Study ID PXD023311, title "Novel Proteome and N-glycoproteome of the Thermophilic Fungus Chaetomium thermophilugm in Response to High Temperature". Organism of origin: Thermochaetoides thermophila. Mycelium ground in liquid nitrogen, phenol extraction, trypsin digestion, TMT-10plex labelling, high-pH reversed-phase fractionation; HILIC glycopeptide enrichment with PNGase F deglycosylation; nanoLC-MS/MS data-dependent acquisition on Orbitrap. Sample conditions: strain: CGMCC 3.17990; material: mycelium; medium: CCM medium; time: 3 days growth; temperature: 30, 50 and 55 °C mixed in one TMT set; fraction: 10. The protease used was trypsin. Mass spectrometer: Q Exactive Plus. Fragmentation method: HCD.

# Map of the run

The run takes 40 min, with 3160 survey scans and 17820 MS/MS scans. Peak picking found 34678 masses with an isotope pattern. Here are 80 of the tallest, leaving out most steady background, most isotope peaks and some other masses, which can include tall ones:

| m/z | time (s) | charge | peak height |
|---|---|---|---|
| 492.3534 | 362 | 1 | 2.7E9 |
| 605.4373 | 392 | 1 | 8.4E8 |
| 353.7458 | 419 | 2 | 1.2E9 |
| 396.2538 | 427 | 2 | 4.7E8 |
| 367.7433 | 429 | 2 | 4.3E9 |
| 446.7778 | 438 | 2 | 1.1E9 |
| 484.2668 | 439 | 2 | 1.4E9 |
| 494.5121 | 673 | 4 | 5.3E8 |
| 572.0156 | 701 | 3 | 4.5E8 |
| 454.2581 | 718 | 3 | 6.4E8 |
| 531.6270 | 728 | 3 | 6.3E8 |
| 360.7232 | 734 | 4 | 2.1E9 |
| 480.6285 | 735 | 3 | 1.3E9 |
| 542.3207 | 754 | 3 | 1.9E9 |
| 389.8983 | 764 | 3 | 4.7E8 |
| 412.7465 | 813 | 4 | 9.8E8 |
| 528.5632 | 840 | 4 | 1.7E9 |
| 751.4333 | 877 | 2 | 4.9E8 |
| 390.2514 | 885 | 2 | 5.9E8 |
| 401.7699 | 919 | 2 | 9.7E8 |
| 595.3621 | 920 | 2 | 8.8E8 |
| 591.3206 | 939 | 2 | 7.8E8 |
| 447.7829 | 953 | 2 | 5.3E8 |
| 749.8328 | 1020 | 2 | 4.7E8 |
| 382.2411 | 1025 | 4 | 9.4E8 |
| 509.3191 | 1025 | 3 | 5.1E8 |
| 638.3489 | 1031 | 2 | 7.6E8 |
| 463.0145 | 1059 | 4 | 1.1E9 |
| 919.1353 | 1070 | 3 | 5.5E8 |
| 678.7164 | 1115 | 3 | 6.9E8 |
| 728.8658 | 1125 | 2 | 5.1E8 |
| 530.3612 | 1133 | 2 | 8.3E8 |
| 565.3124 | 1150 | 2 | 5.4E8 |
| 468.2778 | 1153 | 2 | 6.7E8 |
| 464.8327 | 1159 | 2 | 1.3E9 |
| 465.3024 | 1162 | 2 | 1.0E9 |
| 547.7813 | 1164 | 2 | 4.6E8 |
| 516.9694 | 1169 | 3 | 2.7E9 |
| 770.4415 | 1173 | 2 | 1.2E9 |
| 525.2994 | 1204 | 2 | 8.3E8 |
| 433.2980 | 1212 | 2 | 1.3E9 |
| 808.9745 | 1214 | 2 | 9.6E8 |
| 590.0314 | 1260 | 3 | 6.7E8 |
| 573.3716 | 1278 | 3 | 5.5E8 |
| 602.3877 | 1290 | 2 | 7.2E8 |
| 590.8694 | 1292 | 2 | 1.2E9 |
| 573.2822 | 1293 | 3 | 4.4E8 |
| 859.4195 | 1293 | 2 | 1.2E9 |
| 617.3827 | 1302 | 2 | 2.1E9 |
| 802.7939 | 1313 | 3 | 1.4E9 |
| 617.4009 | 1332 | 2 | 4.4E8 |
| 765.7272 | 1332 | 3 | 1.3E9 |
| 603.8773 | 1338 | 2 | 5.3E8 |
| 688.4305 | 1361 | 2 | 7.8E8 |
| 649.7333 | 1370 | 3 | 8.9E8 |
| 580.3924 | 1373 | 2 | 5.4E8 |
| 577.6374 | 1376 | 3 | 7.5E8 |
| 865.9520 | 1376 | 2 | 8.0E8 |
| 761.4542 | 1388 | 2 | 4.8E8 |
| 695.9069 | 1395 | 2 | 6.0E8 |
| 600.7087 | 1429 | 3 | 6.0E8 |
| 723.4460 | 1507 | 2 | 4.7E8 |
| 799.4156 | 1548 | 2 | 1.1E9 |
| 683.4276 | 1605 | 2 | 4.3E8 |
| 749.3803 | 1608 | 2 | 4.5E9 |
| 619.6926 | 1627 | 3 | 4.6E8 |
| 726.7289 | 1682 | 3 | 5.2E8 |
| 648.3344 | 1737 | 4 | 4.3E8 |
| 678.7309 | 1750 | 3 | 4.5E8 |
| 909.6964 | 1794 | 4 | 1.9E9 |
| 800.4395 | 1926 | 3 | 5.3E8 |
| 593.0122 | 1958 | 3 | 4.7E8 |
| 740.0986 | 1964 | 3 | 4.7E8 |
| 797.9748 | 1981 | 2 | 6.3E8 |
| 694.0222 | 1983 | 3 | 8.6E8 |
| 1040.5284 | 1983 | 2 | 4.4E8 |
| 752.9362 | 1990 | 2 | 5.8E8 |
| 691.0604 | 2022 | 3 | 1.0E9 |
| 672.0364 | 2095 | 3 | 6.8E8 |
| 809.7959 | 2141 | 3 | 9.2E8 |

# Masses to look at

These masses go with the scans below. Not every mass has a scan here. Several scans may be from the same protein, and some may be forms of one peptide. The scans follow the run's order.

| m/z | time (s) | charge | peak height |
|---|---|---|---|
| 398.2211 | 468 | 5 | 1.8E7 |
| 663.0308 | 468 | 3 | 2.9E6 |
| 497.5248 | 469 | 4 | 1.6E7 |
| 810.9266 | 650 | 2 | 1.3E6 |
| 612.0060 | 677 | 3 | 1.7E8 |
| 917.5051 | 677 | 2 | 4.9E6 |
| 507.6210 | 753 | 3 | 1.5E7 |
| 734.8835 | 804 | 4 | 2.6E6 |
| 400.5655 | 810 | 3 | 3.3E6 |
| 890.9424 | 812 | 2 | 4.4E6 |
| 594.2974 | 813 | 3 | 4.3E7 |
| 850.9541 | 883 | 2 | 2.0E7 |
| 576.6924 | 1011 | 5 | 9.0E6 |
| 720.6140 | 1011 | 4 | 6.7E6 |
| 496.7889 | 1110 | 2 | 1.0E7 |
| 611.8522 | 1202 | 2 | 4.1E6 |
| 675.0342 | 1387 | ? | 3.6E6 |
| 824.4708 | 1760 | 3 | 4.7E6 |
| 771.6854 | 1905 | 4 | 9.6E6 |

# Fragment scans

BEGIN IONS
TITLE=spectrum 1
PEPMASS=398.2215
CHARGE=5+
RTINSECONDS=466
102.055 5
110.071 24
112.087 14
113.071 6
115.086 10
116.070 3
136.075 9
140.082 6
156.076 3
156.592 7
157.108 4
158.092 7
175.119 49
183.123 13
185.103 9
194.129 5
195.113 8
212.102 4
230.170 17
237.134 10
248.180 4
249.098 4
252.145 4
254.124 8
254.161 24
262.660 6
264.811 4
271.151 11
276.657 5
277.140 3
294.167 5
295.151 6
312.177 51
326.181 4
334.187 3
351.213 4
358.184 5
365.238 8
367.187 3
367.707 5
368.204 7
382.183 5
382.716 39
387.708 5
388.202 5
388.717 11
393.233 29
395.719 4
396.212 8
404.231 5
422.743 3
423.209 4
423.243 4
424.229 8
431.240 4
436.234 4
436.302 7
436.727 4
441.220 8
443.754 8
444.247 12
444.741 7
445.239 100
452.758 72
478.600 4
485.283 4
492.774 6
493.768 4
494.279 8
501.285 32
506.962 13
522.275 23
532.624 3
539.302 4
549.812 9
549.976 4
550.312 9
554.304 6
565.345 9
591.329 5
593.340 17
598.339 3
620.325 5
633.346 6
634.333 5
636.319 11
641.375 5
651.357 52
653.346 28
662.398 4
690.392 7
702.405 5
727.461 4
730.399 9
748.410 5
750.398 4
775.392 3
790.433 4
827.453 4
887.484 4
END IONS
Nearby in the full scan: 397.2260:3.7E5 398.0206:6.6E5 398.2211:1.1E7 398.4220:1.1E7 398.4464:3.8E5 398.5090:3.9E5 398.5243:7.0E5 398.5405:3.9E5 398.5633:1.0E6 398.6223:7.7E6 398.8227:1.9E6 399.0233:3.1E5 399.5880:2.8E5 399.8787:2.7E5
Peptide: [TMT6plex]-YENRPPPPRPLEHR (prob. 99%)
Source protein: Putative calcium ion binding protein (CTHT_0009800, G0S0F1, Chaetomium thermophilum)
Fragment ions: b5 2+ (445.239) | y7 2+ (452.758) | y5 (651.357) | y2 (312.177) | y1 (175.119) | y8 2+ (501.285) | b1 (393.233) | imm H (110.071) | internal RP (254.161) | b2 (522.275) | intact tag (230.170) | internal PRPLE (593.340) | imm R-NH3 (112.087) | y7-NH3 2+ (444.247) | b3 (636.319) | internal NR (271.151) | y9 2+ isotope (550.312) | imm Y (136.075) | y9 2+ (549.812) | internal PRPLEH (730.399) | y7-H2O 2+ (443.754) | a1 (365.238) | internal PP (195.113) | y3 (441.220) | a2 (494.279) | y2 2+ (156.592) | internal PPRPLE (690.392) | internal NRP (368.204) | y1-NH3 (158.092) | y8-NH3 2+ (492.774) | y5-H2O (633.346) | y2-NH3 (295.151) | y4 (554.304) | b4-H2O 2+ (387.708) | imm E (102.055) | y6 2+ (404.231) | y5-NH3 (634.333) | b4-NH3 2+ (388.202) | y2-H2O (294.167) | b10 3+ (478.600) | b6 2+ (493.768) | y3-H2O (423.209) | internal RPP (351.213) | y6-NH3 2+ (395.719) | y1-H2O (157.108) | b5-NH3 2+ (436.727) | y5 2+ (326.181) | y7-NH3 (887.484) | b5-H2O 2+ (436.234) | y6-NH3 (790.433) | y10 2+ (598.339) | b4-NH3 (775.392)

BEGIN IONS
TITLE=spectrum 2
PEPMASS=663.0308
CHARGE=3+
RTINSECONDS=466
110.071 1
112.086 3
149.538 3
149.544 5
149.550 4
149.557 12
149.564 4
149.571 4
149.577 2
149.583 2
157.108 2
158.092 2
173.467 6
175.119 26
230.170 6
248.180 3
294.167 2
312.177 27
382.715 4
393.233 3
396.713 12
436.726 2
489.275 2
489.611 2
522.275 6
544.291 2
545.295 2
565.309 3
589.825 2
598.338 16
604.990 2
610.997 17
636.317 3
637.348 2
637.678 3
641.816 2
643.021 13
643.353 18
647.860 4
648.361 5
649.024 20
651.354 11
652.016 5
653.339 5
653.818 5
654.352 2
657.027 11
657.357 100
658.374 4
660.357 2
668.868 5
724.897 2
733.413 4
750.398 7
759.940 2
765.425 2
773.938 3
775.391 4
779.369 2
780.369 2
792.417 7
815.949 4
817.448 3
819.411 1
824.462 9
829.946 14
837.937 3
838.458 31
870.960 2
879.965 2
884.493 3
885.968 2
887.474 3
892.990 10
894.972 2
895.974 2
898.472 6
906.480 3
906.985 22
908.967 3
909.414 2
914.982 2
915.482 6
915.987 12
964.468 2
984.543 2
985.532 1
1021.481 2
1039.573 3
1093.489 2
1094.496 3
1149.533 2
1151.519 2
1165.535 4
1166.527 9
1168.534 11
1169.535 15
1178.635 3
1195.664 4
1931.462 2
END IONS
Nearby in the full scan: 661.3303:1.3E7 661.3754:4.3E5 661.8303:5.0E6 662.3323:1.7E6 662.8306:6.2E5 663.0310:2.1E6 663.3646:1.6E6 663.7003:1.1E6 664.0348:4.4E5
The same neutral mass as scan 1, at another charge and at about the same time. Shared peaks include scan 1's b1, b2, b3, y1, y2, y5 and y10 2+.
Peptide: [TMT6plex]-YENRPPPPRPLEHR (prob. 99%)
Source protein: Putative calcium ion binding protein (CTHT_0009800, G0S0F1, Chaetomium thermophilum)
Fragment ions: precursor-NH3 3+ (657.357) | b12 2+ (838.458) | y2 (312.177) | y1 (175.119) | b13 2+ (906.985) | y10 2+ (598.338) | b12-NH3 2+ (829.946) | b4 2+ (396.713) | y5 (651.354) | precursor-H2O 3+ (657.027) | b4 (792.417) | intact tag (230.170) | b2 (522.275) | b13-NH3 2+ (898.472) | b9 2+ (668.868) | y10 (1195.664) | y12 2+ (733.413) | b4-NH3 (775.391) | y10-NH3 (1178.635) | y7-NH3 (887.474) | b11 2+ (773.938) | b1 (393.233) | imm R-NH3 (112.086) | b3 (636.317) | y12-NH3 2+ (724.897) | b5-NH3 2+ (436.726) | b9-NH3 2+ (660.357) | y12 3+ isotope (489.611) | y10-NH3 2+ (589.825) | b11-NH3 2+ (765.425) | y1-H2O (157.108) | y1-NH3 (158.092) | y12 3+ (489.275) | y8-NH3 (984.543) | y2-H2O (294.167) | imm H (110.071)

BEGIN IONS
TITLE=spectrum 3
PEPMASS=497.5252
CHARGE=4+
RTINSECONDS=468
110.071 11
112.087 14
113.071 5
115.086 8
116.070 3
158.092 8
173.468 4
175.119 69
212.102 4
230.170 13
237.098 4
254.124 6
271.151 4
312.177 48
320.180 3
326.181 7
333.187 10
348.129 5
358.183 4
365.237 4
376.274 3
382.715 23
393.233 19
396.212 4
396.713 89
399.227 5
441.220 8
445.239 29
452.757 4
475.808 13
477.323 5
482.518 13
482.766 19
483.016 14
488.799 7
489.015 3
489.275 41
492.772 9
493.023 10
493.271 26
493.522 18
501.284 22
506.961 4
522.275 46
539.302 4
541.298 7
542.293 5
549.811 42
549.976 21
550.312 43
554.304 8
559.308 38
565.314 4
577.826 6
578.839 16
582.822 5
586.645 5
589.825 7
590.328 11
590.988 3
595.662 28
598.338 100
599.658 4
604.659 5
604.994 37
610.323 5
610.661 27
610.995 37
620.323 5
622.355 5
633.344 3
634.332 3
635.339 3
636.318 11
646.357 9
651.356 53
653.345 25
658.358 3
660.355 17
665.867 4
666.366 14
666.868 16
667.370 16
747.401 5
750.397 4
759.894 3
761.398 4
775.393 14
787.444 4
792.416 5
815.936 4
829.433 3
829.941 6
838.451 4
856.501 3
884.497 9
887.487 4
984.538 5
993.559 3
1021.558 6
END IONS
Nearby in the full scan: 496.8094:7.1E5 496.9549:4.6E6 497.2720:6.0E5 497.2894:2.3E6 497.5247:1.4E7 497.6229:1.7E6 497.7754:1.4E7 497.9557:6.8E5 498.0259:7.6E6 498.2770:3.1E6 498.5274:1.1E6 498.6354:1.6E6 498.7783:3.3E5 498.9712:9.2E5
Same neutral mass as scan 1, in a different charge state and at about the same time. Recurring here: scan 1's y3, y4, y5, y5 2+, y7 2+, y8 2+, y9 2+ and y10 2+.
Peptide: [TMT6plex]-YENRPPPPRPLEHR (prob. 99%)
Source protein: Putative calcium ion binding protein (CTHT_0009800, G0S0F1, Chaetomium thermophilum)
Fragment ions: y10 2+ (598.338) | b4 2+ (396.713) | y1 (175.119) | y5 (651.356) | y2 (312.177) | b2 (522.275) | y9 2+ isotope (550.312) | y9 2+ (549.811) | y12 3+ (489.275) | b12 3+ (559.308) | b13 3+ (604.994) | b5 2+ (445.239) | precursor-NH3 4+ (493.271) | y8 2+ (501.284) | b1 (393.233) | precursor-NH3 4+ isotope (493.522) | b9-NH3 2+ (660.355) | b4-NH3 (775.393) | imm R-NH3 (112.087) | intact tag (230.170) | imm H (110.071) | b3 (636.318) | precursor-H2O 4+ (493.023) | y8-NH3 2+ (492.772) | y4 (554.304) | y3 (441.220) | y1-NH3 (158.092) | y9-NH3 2+ (541.298) | y10-NH3 2+ (589.825) | y5 2+ (326.181) | b12-NH3 2+ (829.941) | y10 3+ (399.227) | b7 2+ (542.293) | b4 (792.416) | y8-NH3 (984.538) | a1 (365.237) | y7-NH3 (887.487) | b12 2+ (838.451) | y7 2+ (452.757) | internal NR (271.151) | y5-NH3 (634.332) | y5-H2O (633.344)

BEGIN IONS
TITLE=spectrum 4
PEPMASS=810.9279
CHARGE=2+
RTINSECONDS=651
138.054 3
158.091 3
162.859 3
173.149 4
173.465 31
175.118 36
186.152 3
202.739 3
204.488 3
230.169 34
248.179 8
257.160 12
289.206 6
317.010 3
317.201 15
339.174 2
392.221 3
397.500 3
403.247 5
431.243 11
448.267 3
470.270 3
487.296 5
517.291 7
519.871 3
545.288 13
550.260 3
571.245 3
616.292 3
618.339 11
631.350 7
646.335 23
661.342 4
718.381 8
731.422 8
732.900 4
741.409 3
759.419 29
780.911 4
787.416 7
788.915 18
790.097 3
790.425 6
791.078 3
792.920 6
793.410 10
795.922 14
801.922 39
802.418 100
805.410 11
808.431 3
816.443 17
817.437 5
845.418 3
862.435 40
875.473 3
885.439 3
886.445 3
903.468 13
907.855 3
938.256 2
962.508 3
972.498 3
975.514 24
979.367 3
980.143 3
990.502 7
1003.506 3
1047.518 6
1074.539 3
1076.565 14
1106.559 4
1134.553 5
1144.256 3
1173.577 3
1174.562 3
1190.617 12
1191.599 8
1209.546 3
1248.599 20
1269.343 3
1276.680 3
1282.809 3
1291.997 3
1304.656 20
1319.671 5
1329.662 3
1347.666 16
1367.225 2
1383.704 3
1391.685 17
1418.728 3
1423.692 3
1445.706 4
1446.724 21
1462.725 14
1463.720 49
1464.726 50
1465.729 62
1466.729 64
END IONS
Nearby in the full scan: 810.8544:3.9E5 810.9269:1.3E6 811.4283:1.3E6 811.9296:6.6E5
Peptide: [TMT6plex]-SNNTLGSSGSGGVVR (prob. 99%)
Source protein: Putative bud site selection protein (CTHT_0024600, G0S5F3, Chaetomium thermophilum)
Fragment ions: precursor-NH3 2+ (802.418) | y10 (862.435) | precursor-H2O 2+ (801.922) | y1 (175.118) | intact tag (230.169) | b5 (759.419) | y11 (975.514) | b4 (646.335) | b14 (1446.724) | y14 (1304.656) | b12 (1248.599) | b6 (816.443) | b13 (1347.666) | b1 (317.201) | y12 (1076.565) | b3 (545.288) | b7 (903.468) | y13 (1190.617) | y2-NH3 (257.160) | a4 (618.339) | y9 (805.410) | b2 (431.243) | y8 (718.381) | a5 (731.422) | a3 (517.291) | b8 (990.502) | y7 (631.350) | a1 (289.206) | b9 (1047.518) | a13 (1319.671) | b10 (1134.553) | y5 (487.296) | a2 (403.247) | a10 (1106.559) | b7-NH3 (886.445) | b13-H2O (1329.662) | b11-NH3 (1174.562) | y1-NH3 (158.091) | b5-H2O (741.409) | a7 (875.473) | y5-NH3 (470.270) | b11-H2O (1173.577) | y10-NH3 (845.418) | a8 (962.508) | b8-H2O (972.498)

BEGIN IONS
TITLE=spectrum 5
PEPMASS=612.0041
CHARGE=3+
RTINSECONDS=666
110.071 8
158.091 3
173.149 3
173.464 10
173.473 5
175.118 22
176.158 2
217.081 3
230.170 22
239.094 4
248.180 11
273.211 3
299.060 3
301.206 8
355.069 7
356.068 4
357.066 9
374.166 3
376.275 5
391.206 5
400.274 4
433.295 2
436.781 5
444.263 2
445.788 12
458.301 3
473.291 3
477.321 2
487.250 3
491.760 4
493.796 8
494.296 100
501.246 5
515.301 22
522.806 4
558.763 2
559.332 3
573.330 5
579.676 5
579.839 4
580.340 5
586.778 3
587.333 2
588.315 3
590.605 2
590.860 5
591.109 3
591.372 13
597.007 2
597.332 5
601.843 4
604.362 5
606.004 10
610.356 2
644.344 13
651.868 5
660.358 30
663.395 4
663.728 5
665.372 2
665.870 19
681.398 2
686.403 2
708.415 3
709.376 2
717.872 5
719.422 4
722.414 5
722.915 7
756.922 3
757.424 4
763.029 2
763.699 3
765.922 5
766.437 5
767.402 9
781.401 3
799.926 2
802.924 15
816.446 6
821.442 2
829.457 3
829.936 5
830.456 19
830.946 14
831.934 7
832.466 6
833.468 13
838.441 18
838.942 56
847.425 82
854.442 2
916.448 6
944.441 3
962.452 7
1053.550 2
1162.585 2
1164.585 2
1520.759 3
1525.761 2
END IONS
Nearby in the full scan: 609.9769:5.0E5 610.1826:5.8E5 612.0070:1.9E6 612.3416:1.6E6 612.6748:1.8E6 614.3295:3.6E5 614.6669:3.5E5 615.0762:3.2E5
Peptide: [TMT6plex]-AVDK[TMT6plex]DGTGQLSER (prob. 99%)
Source protein: Putative calcium ion binding protein (CTHT_0009800, G0S0F1, Chaetomium thermophilum)
Fragment ions: b5 2+ (494.296) | y8 (847.425) | y10 2+ (660.358) | b3 (515.301) | y1 (175.118) | intact tag (230.170) | b9 2+ (665.870) | b12 2+ (830.456) | precursor-H2O 3+ (606.004) | y12 2+ (767.402) | b1 (301.206) | b10 2+ isotope (722.915) | y9 (962.452) | b10 2+ (722.414) | b11 2+ (765.922) | y11 2+ (717.872) | b4 2+ (436.781) | b7 2+ (573.330) | b11-H2O 2+ isotope (757.424) | b2 (400.274) | b6 2+ (522.806) | b8 2+ (601.843) | internal DK[TMT6plex] (473.291) | b11-H2O 2+ (756.922) | a1 (273.211) | y1-NH3 (158.091) | y9-H2O (944.441) | internal SE (217.081) | internal DK[TMT6plex]D (588.315) | y3-NH3 (374.166) | y4-NH3 (487.250) | b12-H2O 2+ (821.442)

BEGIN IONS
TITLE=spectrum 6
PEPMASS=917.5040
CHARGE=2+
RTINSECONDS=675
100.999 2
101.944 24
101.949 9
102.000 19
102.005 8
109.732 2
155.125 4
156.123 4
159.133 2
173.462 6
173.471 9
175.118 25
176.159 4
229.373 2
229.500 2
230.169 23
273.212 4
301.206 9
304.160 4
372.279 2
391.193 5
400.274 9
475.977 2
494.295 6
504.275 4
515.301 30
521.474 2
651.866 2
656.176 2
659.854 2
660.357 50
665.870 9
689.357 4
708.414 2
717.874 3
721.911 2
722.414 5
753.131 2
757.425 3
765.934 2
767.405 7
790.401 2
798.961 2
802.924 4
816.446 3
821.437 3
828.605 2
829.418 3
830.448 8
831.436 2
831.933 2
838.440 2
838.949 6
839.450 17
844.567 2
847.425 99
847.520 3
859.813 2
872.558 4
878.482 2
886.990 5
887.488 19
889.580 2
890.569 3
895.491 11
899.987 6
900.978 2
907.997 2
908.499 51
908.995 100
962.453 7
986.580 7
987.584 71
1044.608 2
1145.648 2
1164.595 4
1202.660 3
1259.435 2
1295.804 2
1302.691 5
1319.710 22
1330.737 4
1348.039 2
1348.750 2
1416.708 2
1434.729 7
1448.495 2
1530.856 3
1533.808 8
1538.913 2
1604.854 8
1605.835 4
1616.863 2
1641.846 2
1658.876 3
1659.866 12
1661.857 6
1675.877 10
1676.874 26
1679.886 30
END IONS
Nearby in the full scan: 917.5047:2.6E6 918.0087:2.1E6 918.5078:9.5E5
Same neutral mass as scan 5, in a different charge state and at about the same time. The peaks in common include that scan's b11 2+, b12 2+, y1, y8, y9, y10 2+, y11 2+ and y12 2+.
Peptide: [TMT6plex]-AVDK[TMT6plex]DGTGQLSER (prob. 99%)
Source protein: Putative calcium ion binding protein (CTHT_0009800, G0S0F1, Chaetomium thermophilum)
Fragment ions: precursor-NH3 2+ (908.995) | y8 (847.425) | b5 (987.584) | precursor-H2O 2+ (908.499) | y10 2+ (660.357) | b3 (515.301) | y1 (175.118) | intact tag (230.169) | y10 (1319.710) | b2 (400.274) | b1 (301.206) | b9 2+ (665.870) | y12 (1533.808) | b12 2+ (830.448) | y9 (962.453) | y12 2+ (767.405) | y11 (1434.729) | b10 2+ (722.414) | y10-NH3 (1302.691) | y3 (391.193) | b9 (1330.737) | b4 (872.558) | y6 (689.357) | a1 (273.212) | y2 (304.160) | y4 (504.275) | b11 (1530.856) | y11 2+ (717.874) | b11-NH3 2+ (757.425) | y8-H2O (829.418) | b12-H2O 2+ (821.437) | b8 (1202.660) | a4 (844.567) | b7 (1145.648) | y7 (790.401) | b6 (1044.608) | a2 (372.279) | y11-H2O (1416.708) | b11 2+ (765.934)

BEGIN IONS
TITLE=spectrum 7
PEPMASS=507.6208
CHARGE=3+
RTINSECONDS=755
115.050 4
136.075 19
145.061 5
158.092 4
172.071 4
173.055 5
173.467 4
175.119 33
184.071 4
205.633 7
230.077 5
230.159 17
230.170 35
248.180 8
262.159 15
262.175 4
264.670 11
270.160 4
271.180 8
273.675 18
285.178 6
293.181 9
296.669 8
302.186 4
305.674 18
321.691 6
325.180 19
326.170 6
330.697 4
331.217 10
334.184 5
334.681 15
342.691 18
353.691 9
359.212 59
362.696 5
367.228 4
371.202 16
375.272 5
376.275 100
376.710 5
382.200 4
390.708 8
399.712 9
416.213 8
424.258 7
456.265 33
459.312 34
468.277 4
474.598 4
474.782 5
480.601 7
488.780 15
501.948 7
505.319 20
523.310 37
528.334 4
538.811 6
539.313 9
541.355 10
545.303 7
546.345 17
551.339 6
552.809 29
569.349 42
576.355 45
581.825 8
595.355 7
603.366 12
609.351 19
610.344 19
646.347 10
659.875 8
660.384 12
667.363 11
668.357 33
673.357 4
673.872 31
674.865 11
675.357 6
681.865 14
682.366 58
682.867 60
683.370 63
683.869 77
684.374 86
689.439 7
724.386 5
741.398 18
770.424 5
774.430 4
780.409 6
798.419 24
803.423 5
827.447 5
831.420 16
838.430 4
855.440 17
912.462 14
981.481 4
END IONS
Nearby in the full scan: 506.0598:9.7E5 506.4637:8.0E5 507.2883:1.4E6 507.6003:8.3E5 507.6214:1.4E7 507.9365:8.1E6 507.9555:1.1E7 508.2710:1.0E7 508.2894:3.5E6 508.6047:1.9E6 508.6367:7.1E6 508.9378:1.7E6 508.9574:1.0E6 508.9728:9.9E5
Peptide: [TMT6plex]-HTAEYIAEK[TMT6plex] picked at isotope +1 (prob. 90%)
Source protein: KOW domain-containing protein (CTHT_0013660, G0S1H9, Chaetomium thermophilum)
Fragment ions: y1 (376.275) | y3 (576.355) | intact tag (230.170) | b4 (668.357) | y2 (505.319) | imm Y (136.075) | b5 (831.420) | b4 2+ (334.681) | b3 (539.313) | b5 2+ (416.213) | y4 (689.439) | a5 (803.423) | b2 (468.277) | b1 (367.228) | b3 2+ (270.160)

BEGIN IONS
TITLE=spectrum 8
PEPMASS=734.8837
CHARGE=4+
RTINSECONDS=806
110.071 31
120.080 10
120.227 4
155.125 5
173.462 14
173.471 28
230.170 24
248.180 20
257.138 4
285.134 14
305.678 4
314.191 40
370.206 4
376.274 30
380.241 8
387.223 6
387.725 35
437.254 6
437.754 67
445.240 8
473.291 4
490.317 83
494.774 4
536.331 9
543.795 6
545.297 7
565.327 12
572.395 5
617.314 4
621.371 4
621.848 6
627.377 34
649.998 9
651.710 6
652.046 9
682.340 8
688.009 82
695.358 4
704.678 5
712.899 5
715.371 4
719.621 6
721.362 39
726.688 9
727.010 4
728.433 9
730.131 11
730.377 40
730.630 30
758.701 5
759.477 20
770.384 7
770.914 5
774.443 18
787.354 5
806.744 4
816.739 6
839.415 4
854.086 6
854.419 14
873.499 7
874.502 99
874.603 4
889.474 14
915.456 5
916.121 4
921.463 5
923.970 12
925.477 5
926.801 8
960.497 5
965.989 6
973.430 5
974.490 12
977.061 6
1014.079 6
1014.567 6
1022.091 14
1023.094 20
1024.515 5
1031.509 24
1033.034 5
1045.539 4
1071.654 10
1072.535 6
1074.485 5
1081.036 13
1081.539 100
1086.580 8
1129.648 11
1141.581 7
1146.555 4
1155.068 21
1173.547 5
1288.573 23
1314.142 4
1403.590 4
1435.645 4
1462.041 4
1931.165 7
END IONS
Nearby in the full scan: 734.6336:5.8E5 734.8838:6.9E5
Peptide: [TMT6plex]-GK[TMT6plex]DDPDRYPQSETVDFHNK[TMT6plex] picked at isotope +1 (prob. 99%)
Source protein: Beta-mannosidase B (CTHT_0073870, G0SHY9, Chaetomium thermophilum)
Fragment ions: b15 2+ (1081.539) | b4 (874.502) | y2 (490.317) | y15 3+ (688.009) | b4 2+ (437.754) | y3 2+ (314.191) | precursor-NH3 4+ (730.377) | b15 3+ (721.362) | y4 2+ (387.725) | y3 (627.377) | imm H (110.071) | y1 (376.274) | precursor-NH3 4+ isotope (730.630) | y15 2+ (1031.509) | intact tag (230.170) | b16 2+ (1155.068) | b3 (759.477) | y4 (774.443) | b18 3+ isotope (854.419) | y5 (889.474) | internal FH (285.134) | b12 2+ (923.970) | b13 2+ (974.490) | precursor-H2O 4+ (730.131) | imm F (120.080) | b13 3+ (649.998) | b6 (1086.580) | y5 2+ (445.240) | b3 2+ (380.241) | b16 3+ (770.384) | y7 2+ (545.297) | b6 2+ (543.795) | b7 2+ (621.848) | b18 3+ (854.086) | b15-H2O 2+ (1072.535) | y13 2+ (925.477) | b12-NH3 2+ (915.456) | y3-NH3 2+ (305.678) | internal FH-CO (257.138) | y6 2+ (494.774) | y13 3+ (617.314) | y2-NH3 (473.291)

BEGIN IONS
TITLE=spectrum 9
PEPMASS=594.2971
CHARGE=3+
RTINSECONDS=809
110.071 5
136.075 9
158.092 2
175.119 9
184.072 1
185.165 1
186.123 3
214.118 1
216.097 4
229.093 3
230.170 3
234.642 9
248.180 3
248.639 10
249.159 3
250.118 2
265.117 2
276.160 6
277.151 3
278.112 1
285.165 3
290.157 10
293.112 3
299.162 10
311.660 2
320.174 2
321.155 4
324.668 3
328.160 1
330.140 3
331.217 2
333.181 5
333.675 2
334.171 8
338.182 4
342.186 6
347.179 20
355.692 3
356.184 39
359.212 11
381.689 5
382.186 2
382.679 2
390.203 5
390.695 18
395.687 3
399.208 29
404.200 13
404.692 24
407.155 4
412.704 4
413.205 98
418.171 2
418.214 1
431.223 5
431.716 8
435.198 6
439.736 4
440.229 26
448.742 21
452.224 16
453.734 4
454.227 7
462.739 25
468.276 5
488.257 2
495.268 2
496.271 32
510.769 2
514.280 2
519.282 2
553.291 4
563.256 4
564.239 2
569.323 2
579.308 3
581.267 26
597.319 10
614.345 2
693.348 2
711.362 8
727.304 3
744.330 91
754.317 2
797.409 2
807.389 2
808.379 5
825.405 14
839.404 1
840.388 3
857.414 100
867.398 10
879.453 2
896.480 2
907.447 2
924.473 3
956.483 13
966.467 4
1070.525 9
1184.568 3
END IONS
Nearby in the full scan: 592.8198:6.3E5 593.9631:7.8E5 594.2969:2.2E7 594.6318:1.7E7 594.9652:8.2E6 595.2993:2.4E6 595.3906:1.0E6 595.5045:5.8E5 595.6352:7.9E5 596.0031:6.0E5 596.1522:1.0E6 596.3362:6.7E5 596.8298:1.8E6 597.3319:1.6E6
Peptide: [TMT6plex]-EHTNNVLYENYR (prob. 99%)
Source protein: Septin-like protein (CTHT_0032480, G0S572, Chaetomium thermophilum)
Fragment ions: y6 (857.414) | b5 2+ (413.205) | y5 (744.330) | b4 2+ (356.184) | b2 (496.271) | y4 (581.267) | b6 2+ (462.739) | b5-NH3 2+ (404.692) | b4-H2O 2+ (347.179) | y3 (452.224) | b5 (825.405) | b5-H2O 2+ (404.200) | y7 (956.483) | b1 (359.212) | b3 (597.319) | b3-H2O 2+ (290.157) | b3 2+ (299.162) | b2 2+ (248.639) | imm Y (136.075) | y8 (1070.525) | y1 (175.119) | b4 (711.362) | b6-NH3 2+ (454.227) | y3-NH3 (435.198) | a2 (468.276) | b5-NH3 (808.379) | imm H (110.071) | y2-NH3 (321.155) | y2 (338.182) | y4-H2O (563.256) | b6-H2O 2+ (453.734) | internal YEN (407.155) | internal TN (216.097) | internal NN (229.093) | y5-NH3 (727.304) | intact tag (230.170) | internal NV-CO (186.123) | b6 (924.473) | b3-H2O (579.308) | y9 (1184.568) | y6-NH3 (840.388) | internal YE (293.112) | internal TNN (330.140) | y1-NH3 (158.092) | a1 (331.217) | y4-NH3 (564.239) | internal NY-CO (250.118) | a5 (797.409) | a6 (896.480) | b6-NH3 (907.447) | internal YE-CO (265.117) | a3 (569.323) | y2-H2O (320.174) | b7 2+ (519.282) | b7-NH3 2+ (510.769) | b4-H2O (693.348) | b5-H2O (807.389) | internal NY (278.112) | y6-H2O (839.404) | internal NNV (328.160) | internal NV (214.118)

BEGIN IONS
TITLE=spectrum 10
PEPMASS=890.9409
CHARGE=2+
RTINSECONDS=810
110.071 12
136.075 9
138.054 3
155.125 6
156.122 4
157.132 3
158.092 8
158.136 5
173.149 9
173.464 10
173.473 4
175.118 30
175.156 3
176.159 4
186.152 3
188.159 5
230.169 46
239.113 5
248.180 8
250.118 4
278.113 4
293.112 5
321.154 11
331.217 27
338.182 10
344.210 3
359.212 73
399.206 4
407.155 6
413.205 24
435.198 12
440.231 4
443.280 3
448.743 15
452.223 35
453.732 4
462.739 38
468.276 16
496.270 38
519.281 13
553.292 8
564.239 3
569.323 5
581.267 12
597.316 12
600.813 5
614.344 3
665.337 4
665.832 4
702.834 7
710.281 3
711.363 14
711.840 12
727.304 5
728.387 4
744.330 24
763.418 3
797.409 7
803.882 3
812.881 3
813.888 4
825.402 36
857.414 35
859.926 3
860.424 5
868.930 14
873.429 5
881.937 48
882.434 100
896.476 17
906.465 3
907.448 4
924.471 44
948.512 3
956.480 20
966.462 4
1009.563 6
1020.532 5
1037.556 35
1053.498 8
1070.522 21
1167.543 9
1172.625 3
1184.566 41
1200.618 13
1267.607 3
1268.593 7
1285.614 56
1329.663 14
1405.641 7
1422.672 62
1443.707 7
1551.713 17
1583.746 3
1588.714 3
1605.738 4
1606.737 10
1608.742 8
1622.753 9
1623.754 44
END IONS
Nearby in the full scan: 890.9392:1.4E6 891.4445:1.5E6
The same neutral mass as scan 9, at another charge and at about the same time. Shared peaks include scan 9's y2, y3, y4, y5, y6, y7, y8 and y9.
Peptide: [TMT6plex]-EHTNNVLYENYR (prob. 99%)
Source protein: Septin-like protein (CTHT_0032480, G0S572, Chaetomium thermophilum)
Fragment ions: precursor-NH3 2+ (882.434) | b1 (359.212) | y11 (1422.672) | y10 (1285.614) | precursor-H2O 2+ (881.937) | intact tag (230.169) | b6 (924.471) | y9 (1184.566) | b2 (496.270) | b6 2+ (462.739) | b5 (825.402) | b7 (1037.556) | y6 (857.414) | y3 (452.223) | y1 (175.118) | a1 (331.217) | y5 (744.330) | y8 (1070.522) | y7 (956.480) | a6 (896.476) | a2 (468.276) | b4 (711.363) | b9 (1329.663) | b7 2+ (519.281) | b8 (1200.618) | y3-NH3 (435.198) | b3 (597.316) | imm H (110.071) | y4 (581.267) | y11 2+ (711.840) | y2-NH3 (321.154) | y2 (338.182) | imm Y (136.075) | y9-NH3 (1167.543) | y8-NH3 (1053.498) | y1-NH3 (158.092) | a5 (797.409) | y11-H2O 2+ (702.834) | b10 (1443.707) | y11-NH3 (1405.641) | y10-NH3 (1268.593) | internal YEN (407.155) | a7 (1009.563) | y5-NH3 (727.304) | b8 2+ (600.813) | internal HT (239.113) | a3 (569.323) | internal YE (293.112) | b7-NH3 (1020.532) | b9 2+ (665.337) | internal NY-CO (250.118) | b6-NH3 (907.448) | internal NY (278.113) | b6-H2O 2+ (453.732) | y10-H2O (1267.607) | y4-NH3 (564.239) | a8 (1172.625) | b11 2+ (803.882) | b6-H2O (906.465)

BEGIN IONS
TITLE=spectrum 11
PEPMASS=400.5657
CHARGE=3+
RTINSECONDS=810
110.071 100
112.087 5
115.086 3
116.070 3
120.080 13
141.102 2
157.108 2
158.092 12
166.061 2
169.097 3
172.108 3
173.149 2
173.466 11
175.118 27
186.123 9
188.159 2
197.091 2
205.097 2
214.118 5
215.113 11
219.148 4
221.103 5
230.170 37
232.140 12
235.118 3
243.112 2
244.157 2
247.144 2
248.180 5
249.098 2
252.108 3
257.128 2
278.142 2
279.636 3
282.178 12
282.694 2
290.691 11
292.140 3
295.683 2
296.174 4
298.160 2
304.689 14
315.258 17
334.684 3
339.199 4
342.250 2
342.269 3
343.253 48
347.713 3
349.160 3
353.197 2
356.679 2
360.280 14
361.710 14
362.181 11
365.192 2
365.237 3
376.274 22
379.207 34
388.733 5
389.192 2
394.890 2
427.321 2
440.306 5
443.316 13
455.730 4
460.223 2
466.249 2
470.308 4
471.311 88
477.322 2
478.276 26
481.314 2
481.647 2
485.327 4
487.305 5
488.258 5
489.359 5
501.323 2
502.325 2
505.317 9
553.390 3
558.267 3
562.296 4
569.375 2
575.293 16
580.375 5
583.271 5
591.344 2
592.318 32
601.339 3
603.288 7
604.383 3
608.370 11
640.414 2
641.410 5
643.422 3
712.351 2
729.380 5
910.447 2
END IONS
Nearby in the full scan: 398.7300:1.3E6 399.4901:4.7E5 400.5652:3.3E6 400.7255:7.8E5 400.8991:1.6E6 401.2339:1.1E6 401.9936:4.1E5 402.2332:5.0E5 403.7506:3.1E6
Peptide: [TMT6plex]-IQHNVFGR (prob. 99%)
Source protein: Putative bud site selection protein (CTHT_0024600, G0S5F3, Chaetomium thermophilum)
Fragment ions: imm H (110.071) | b2 (471.311) | b1 (343.253) | intact tag (230.170) | y3 (379.207) | y5 (592.318) | y1 (175.118) | y4 (478.276) | a1 (315.258) | y5-NH3 (575.293) | b4 2+ (361.710) | b3 2+ (304.689) | a2 (443.316) | imm F (120.080) | y2 (232.140) | y1-NH3 (158.092) | y2-NH3 (215.113) | y3-NH3 (362.181) | b3 (608.370) | internal NV-CO (186.123) | internal NV (214.118) | a3 (580.375) | y6 (729.380) | imm R-NH3 (112.087) | b3-NH3 2+ (296.174) | internal VF-CO (219.148) | internal HN (252.108) | b4-NH3 2+ (353.197) | b3-NH3 (591.344) | precursor-NH3 3+ (394.890) | internal FG (205.097) | b3-H2O 2+ (295.683) | internal VF (247.144) | y6-NH3 2+ (356.679) | y1-H2O (157.108) | y6-NH3 (712.351) | y6 2+ (365.192)

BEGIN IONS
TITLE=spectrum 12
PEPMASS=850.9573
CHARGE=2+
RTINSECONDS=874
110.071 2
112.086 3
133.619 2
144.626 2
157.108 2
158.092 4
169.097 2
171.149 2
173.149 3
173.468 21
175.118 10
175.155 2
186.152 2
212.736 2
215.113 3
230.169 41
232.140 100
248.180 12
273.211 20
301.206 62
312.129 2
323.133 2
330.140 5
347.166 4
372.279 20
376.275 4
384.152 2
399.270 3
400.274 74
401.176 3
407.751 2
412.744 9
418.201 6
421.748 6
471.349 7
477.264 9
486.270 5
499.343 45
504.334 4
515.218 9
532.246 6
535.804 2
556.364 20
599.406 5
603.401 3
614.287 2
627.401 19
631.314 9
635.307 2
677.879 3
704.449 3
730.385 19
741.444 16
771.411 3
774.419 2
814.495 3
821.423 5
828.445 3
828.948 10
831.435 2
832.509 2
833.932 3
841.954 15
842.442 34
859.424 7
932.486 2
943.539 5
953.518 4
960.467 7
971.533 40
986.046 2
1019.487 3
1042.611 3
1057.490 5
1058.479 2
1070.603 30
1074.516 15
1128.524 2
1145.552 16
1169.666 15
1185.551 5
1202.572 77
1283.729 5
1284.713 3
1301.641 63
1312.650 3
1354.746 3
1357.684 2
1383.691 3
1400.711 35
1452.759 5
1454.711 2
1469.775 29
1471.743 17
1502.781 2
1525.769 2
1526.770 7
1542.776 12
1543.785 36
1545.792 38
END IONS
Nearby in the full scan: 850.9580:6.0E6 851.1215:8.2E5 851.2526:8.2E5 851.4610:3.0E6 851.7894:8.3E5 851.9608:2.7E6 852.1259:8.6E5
Peptide: [TMT6plex]-AVVGANTEVVNADGR (prob. 99%)
Source protein: Septin-like protein (CTHT_0032480, G0S572, Chaetomium thermophilum)
Fragment ions: y2 (232.140) | y12 (1202.572) | b2 (400.274) | y13 (1301.641) | b1 (301.206) | b3 (499.343) | intact tag (230.169) | b8 (971.533) | y14 (1400.711) | precursor-NH3 2+ (842.442) | b9 (1070.603) | b13 (1469.775) | b4 (556.364) | a1 (273.211) | a2 (372.279) | b5 (627.401) | y7 (730.385) | y11 (1145.552) | b6 (741.444) | precursor-H2O 2+ (841.954) | b10 (1169.666) | y10 (1074.516) | y1 (175.118) | y6 (631.314) | y5-NH3 (515.218) | y9 (960.467) | a3 (471.349) | y8 (859.424) | y4 (418.201) | y5 (532.246) | a8 (943.539) | a5 (599.406) | y3-NH3 (330.140) | y10-NH3 (1057.490) | y12-NH3 (1185.551) | b13-NH3 (1452.759) | y3 (347.166) | y1-NH3 (158.092) | b8-H2O (953.518) | imm R-NH3 (112.086) | y14-NH3 (1383.691) | y2-NH3 (215.113) | b12 (1354.746) | a9 (1042.611) | y4-NH3 (401.176) | y6-NH3 (614.287) | y1-H2O (157.108) | y11-NH3 (1128.524)

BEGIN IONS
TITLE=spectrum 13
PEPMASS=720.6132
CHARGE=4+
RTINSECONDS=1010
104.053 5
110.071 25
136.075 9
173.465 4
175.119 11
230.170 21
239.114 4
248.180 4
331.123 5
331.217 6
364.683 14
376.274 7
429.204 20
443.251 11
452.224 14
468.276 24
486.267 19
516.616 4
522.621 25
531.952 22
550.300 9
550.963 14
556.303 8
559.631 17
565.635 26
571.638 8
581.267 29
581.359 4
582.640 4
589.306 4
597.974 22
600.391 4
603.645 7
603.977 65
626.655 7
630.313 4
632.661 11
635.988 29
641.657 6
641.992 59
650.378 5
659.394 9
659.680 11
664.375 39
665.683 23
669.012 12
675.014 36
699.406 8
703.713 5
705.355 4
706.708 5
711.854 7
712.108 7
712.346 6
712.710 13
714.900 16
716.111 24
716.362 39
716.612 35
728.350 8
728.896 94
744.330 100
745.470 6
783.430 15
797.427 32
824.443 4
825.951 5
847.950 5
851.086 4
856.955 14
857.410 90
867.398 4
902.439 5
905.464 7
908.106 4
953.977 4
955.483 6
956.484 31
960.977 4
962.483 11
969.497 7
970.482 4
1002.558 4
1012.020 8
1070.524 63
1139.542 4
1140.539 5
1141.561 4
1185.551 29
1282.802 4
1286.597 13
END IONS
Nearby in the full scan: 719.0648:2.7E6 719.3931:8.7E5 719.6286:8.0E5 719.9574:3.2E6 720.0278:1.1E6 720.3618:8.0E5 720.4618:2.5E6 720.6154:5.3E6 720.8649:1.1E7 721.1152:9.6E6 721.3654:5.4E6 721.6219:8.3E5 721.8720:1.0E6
Relative to scan 9, this peptide measures about 1098.55 Da heavier. Recurring here: that scan's y1, y3, y4, y5, y7 and y8. Shifted by that mass, divided by the ion's charge: that scan's b4 2+ to 905.464 (b11 2+ here), b5 2+ to 962.483 (b12 2+ here), b6 2+ to 1012.020 (b13 2+ here).
Peptide: [TMT6plex]-THMEELK[TMT6plex]EHTN[Deamidated]NVLYENYR (prob. 98%)
Source protein: Septin-like protein (CTHT_0032480, G0S572, Chaetomium thermophilum)
Fragment ions: y5 (744.330) | b8 2+ (728.896) | b11 3+ (603.977) | y8 (1070.524) | b12 3+ (641.992) | b7 2+ (664.375) | precursor-NH3 4+ (716.362) | b13 3+ (675.014) | precursor-NH3 4+ isotope (716.612) | b9 2+ (797.427) | y7 (956.484) | y9 (1185.551) | y4 (581.267) | b10 3+ (565.635) | imm H (110.071) | b2 (468.276) | precursor-H2O 4+ (716.111) | b9 3+ (531.952) | intact tag (230.170) | b5 2+ (429.204) | b8 3+ (486.267) | y3 (452.224) | b4 2+ (364.683) | b14 3+ (712.710) | y10 (1286.597) | b7 3+ (443.251) | y1 (175.119) | b12 2+ (962.483) | imm Y (136.075) | b13 2+ (1012.020) | b11 2+ (905.464) | b1 (331.217) | y13 2+ (955.483) | b18 3+ (902.439) | b10 2+ (847.950) | internal TN[Deamidated]N (331.123) | imm M (104.053) | internal HT (239.114) | b6 (970.482) | b12-NH3 2+ (953.977) | internal ELK[TMT6plex] (600.391)

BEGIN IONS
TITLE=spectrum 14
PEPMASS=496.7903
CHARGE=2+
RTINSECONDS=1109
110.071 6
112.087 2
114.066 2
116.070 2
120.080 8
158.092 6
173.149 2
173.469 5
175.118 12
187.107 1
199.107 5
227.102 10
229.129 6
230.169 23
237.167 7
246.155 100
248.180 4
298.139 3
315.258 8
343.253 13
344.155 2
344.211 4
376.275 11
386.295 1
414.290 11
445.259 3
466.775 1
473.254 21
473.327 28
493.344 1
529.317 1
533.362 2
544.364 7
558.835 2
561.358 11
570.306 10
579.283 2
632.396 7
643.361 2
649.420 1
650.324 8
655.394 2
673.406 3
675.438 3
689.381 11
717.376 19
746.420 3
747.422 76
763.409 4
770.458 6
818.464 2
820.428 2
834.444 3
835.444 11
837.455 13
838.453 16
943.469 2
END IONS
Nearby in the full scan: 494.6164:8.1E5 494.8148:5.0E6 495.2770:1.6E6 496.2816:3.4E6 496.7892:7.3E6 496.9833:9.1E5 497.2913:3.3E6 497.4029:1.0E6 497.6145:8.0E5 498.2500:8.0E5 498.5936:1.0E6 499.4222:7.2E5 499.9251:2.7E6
Peptide: [TMT6plex]-IAFADAR (prob. 99%)
Source protein: Gamma-glutamyltransferase-like protein (CTHT_0061780, G0SFE7, Chaetomium thermophilum)
Fragment ions: y2 (246.155) | b5 (747.422) | intact tag (230.169) | b1 (343.253) | y1 (175.118) | b2 (414.290) | b3 (561.358) | imm F (120.080) | y6 (650.324) | a1 (315.258) | b4 (632.396) | y1-NH3 (158.092) | y2-NH3 (229.129) | b6 (818.464) | a3 (533.362) | y3-NH3 (344.155) | imm R-NH3 (112.087) | y5 (579.283) | a2 (386.295)

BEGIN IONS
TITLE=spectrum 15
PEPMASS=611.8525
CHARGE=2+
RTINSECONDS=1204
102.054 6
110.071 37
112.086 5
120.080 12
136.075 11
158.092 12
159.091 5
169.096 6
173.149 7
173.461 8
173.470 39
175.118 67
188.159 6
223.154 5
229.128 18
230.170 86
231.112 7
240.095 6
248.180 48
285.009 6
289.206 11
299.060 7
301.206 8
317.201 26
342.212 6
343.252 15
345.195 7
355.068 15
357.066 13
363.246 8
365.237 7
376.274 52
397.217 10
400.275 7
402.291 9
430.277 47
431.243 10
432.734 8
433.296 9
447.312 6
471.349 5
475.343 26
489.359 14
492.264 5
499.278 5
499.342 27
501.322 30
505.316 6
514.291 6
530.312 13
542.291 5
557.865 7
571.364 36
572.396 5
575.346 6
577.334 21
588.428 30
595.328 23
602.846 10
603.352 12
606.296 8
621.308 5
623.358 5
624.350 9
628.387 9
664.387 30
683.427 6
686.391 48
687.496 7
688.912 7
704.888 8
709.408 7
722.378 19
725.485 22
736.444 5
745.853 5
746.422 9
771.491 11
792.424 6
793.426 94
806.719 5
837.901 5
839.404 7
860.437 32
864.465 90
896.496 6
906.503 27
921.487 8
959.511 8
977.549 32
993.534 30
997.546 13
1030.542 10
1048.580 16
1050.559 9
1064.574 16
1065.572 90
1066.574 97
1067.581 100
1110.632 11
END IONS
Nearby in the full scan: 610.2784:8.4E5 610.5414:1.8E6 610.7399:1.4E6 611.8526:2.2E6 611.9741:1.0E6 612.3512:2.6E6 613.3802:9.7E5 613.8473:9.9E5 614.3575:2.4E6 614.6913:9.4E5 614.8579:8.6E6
Peptide: [TMT6plex]-SIAYEALAR (prob. 99%)
Source protein: LAA1-like C-terminal TPR repeats domain-containing protein (CTHT_0027080, G0S6W2, Chaetomium thermophilum)
Fragment ions: b5 (793.426) | b6 (864.465) | intact tag (230.170) | y1 (175.118) | y4 (430.277) | b7 (977.549) | b4 (664.387) | b3 (501.322) | y8 (906.503) | b1 (317.201) | y6 (722.378) | y2-NH3 (229.128) | b8 (1048.580) | precursor-H2O 2+ isotope (603.352) | y1-NH3 (158.092) | imm Y (136.075) | a1 (289.206) | y7 2+ (397.217) | precursor-H2O 2+ (602.846) | a2 (402.291) | y3-NH3 (342.212) | imm E (102.054) | imm R-NH3 (112.086) | y5-NH3 (542.291)

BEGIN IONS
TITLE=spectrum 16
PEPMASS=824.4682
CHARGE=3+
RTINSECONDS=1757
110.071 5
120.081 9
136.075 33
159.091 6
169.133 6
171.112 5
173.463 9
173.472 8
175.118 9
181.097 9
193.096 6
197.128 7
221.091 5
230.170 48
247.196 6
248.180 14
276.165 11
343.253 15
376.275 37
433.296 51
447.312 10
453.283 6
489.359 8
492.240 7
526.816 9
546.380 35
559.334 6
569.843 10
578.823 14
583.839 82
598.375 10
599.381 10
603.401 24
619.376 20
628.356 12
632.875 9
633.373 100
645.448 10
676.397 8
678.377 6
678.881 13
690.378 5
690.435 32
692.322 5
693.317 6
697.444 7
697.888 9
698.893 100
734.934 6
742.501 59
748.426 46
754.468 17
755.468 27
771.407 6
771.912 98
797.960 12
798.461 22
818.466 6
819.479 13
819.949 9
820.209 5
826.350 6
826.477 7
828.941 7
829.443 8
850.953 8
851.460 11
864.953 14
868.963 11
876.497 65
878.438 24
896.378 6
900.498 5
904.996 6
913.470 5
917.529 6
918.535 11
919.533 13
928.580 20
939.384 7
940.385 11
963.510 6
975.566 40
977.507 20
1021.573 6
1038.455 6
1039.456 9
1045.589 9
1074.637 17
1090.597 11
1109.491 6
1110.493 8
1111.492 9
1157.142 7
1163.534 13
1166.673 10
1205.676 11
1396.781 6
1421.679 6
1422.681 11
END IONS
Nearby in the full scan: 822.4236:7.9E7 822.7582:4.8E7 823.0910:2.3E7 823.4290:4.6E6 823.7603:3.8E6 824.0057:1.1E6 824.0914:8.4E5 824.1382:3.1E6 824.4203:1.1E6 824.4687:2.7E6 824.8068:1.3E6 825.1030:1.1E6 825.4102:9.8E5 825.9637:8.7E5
Peptide: [TMT6plex]-K[TMT6plex]GFNFNVMVVGESGLGK[TMT6plex] picked at isotope +1 (prob. 90%)
Source protein: Septin-like protein (CTHT_0032480, G0S572, Chaetomium thermophilum)
Fragment ions: b7 2+ (633.373) | b8 2+ (698.893) | b6 2+ (583.839) | y7 (876.497) | y2 (433.296) | intact tag (230.170) | b9 2+ (748.426) | y8 (975.566) | y1 (376.275) | y3 (546.380) | y5 (690.435) | y4 (603.401) | b10 2+ isotope (798.461) | y9 (1074.637) | y6 (819.479) | b10 2+ (797.960) | y10 (1205.676) | b6 (1166.673) | b5 2+ (526.816) | imm F (120.081) | b11 2+ (826.477) | b8 (1396.781) | precursor-NH3 3+ (818.466) | b4 2+ (453.283) | internal GL (171.112) | b8-NH3 2+ (690.378)

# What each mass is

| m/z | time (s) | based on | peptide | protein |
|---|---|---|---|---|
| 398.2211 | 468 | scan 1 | [TMT6plex]-YENRPPPPRPLEHR | Putative calcium ion binding protein (G0S0F1) |
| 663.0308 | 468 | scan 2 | [TMT6plex]-YENRPPPPRPLEHR | Putative calcium ion binding protein (G0S0F1) |
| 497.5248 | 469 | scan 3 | [TMT6plex]-YENRPPPPRPLEHR | Putative calcium ion binding protein (G0S0F1) |
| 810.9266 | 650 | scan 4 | [TMT6plex]-SNNTLGSSGSGGVVR | Putative bud site selection protein (G0S5F3) |
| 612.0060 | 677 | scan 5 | [TMT6plex]-AVDK[TMT6plex]DGTGQLSER | Putative calcium ion binding protein (G0S0F1) |
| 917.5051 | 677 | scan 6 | [TMT6plex]-AVDK[TMT6plex]DGTGQLSER | Putative calcium ion binding protein (G0S0F1) |
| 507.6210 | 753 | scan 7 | [TMT6plex]-HTAEYIAEK[TMT6plex] picked at isotope +1 | KOW domain-containing protein (G0S1H9) |
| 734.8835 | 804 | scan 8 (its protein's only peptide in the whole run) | [TMT6plex]-GK[TMT6plex]DDPDRYPQSETVDFHNK[TMT6plex] picked at isotope +1 | Beta-mannosidase B (G0SHY9) (rests on one peptide) |
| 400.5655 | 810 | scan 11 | [TMT6plex]-IQHNVFGR | Putative bud site selection protein (G0S5F3) |
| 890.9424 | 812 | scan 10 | [TMT6plex]-EHTNNVLYENYR | Septin-like protein (G0S572) |
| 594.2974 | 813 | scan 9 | [TMT6plex]-EHTNNVLYENYR | Septin-like protein (G0S572) |
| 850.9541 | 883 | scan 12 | [TMT6plex]-AVVGANTEVVNADGR | Septin-like protein (G0S572) |
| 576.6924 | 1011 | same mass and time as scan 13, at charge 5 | [TMT6plex]-THMEELK[TMT6plex]EHTN[Deamidated]NVLYENYR | Septin-like protein (G0S572) |
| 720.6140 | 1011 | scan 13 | [TMT6plex]-THMEELK[TMT6plex]EHTN[Deamidated]NVLYENYR | Septin-like protein (G0S572) |
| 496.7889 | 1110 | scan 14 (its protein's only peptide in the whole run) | [TMT6plex]-IAFADAR | Gamma-glutamyltransferase-like protein (G0SFE7) (rests on one peptide) |
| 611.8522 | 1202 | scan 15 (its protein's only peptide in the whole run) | [TMT6plex]-SIAYEALAR | LAA1-like C-terminal TPR repeats domain-containing protein (G0S6W2) (rests on one peptide) |
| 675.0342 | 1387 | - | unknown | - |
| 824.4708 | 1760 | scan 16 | [TMT6plex]-K[TMT6plex]GFNFNVMVVGESGLGK[TMT6plex] picked at isotope +1 | Septin-like protein (G0S572) |
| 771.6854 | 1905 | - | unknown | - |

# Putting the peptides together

- Scans 1, 2, 3, 5 and 6: 2 peptides of Putative calcium ion binding protein (CTHT_0009800, G0S0F1, Chaetomium thermophilum). These scans cover residues 48-61 and 139-151 of its 297 residues.
- Scans 4 and 11: 2 peptides of Putative bud site selection protein (CTHT_0024600, G0S5F3, Chaetomium thermophilum). These scans cover residues 136-143 and 1231-1245 of its 1465 residues.
- Scans 9, 10, 12, 13 and 16: 4 peptides of Septin-like protein (CTHT_0032480, G0S572, Chaetomium thermophilum). These scans cover residues 204-220, 408-422 and 454-472 of its 580 residues.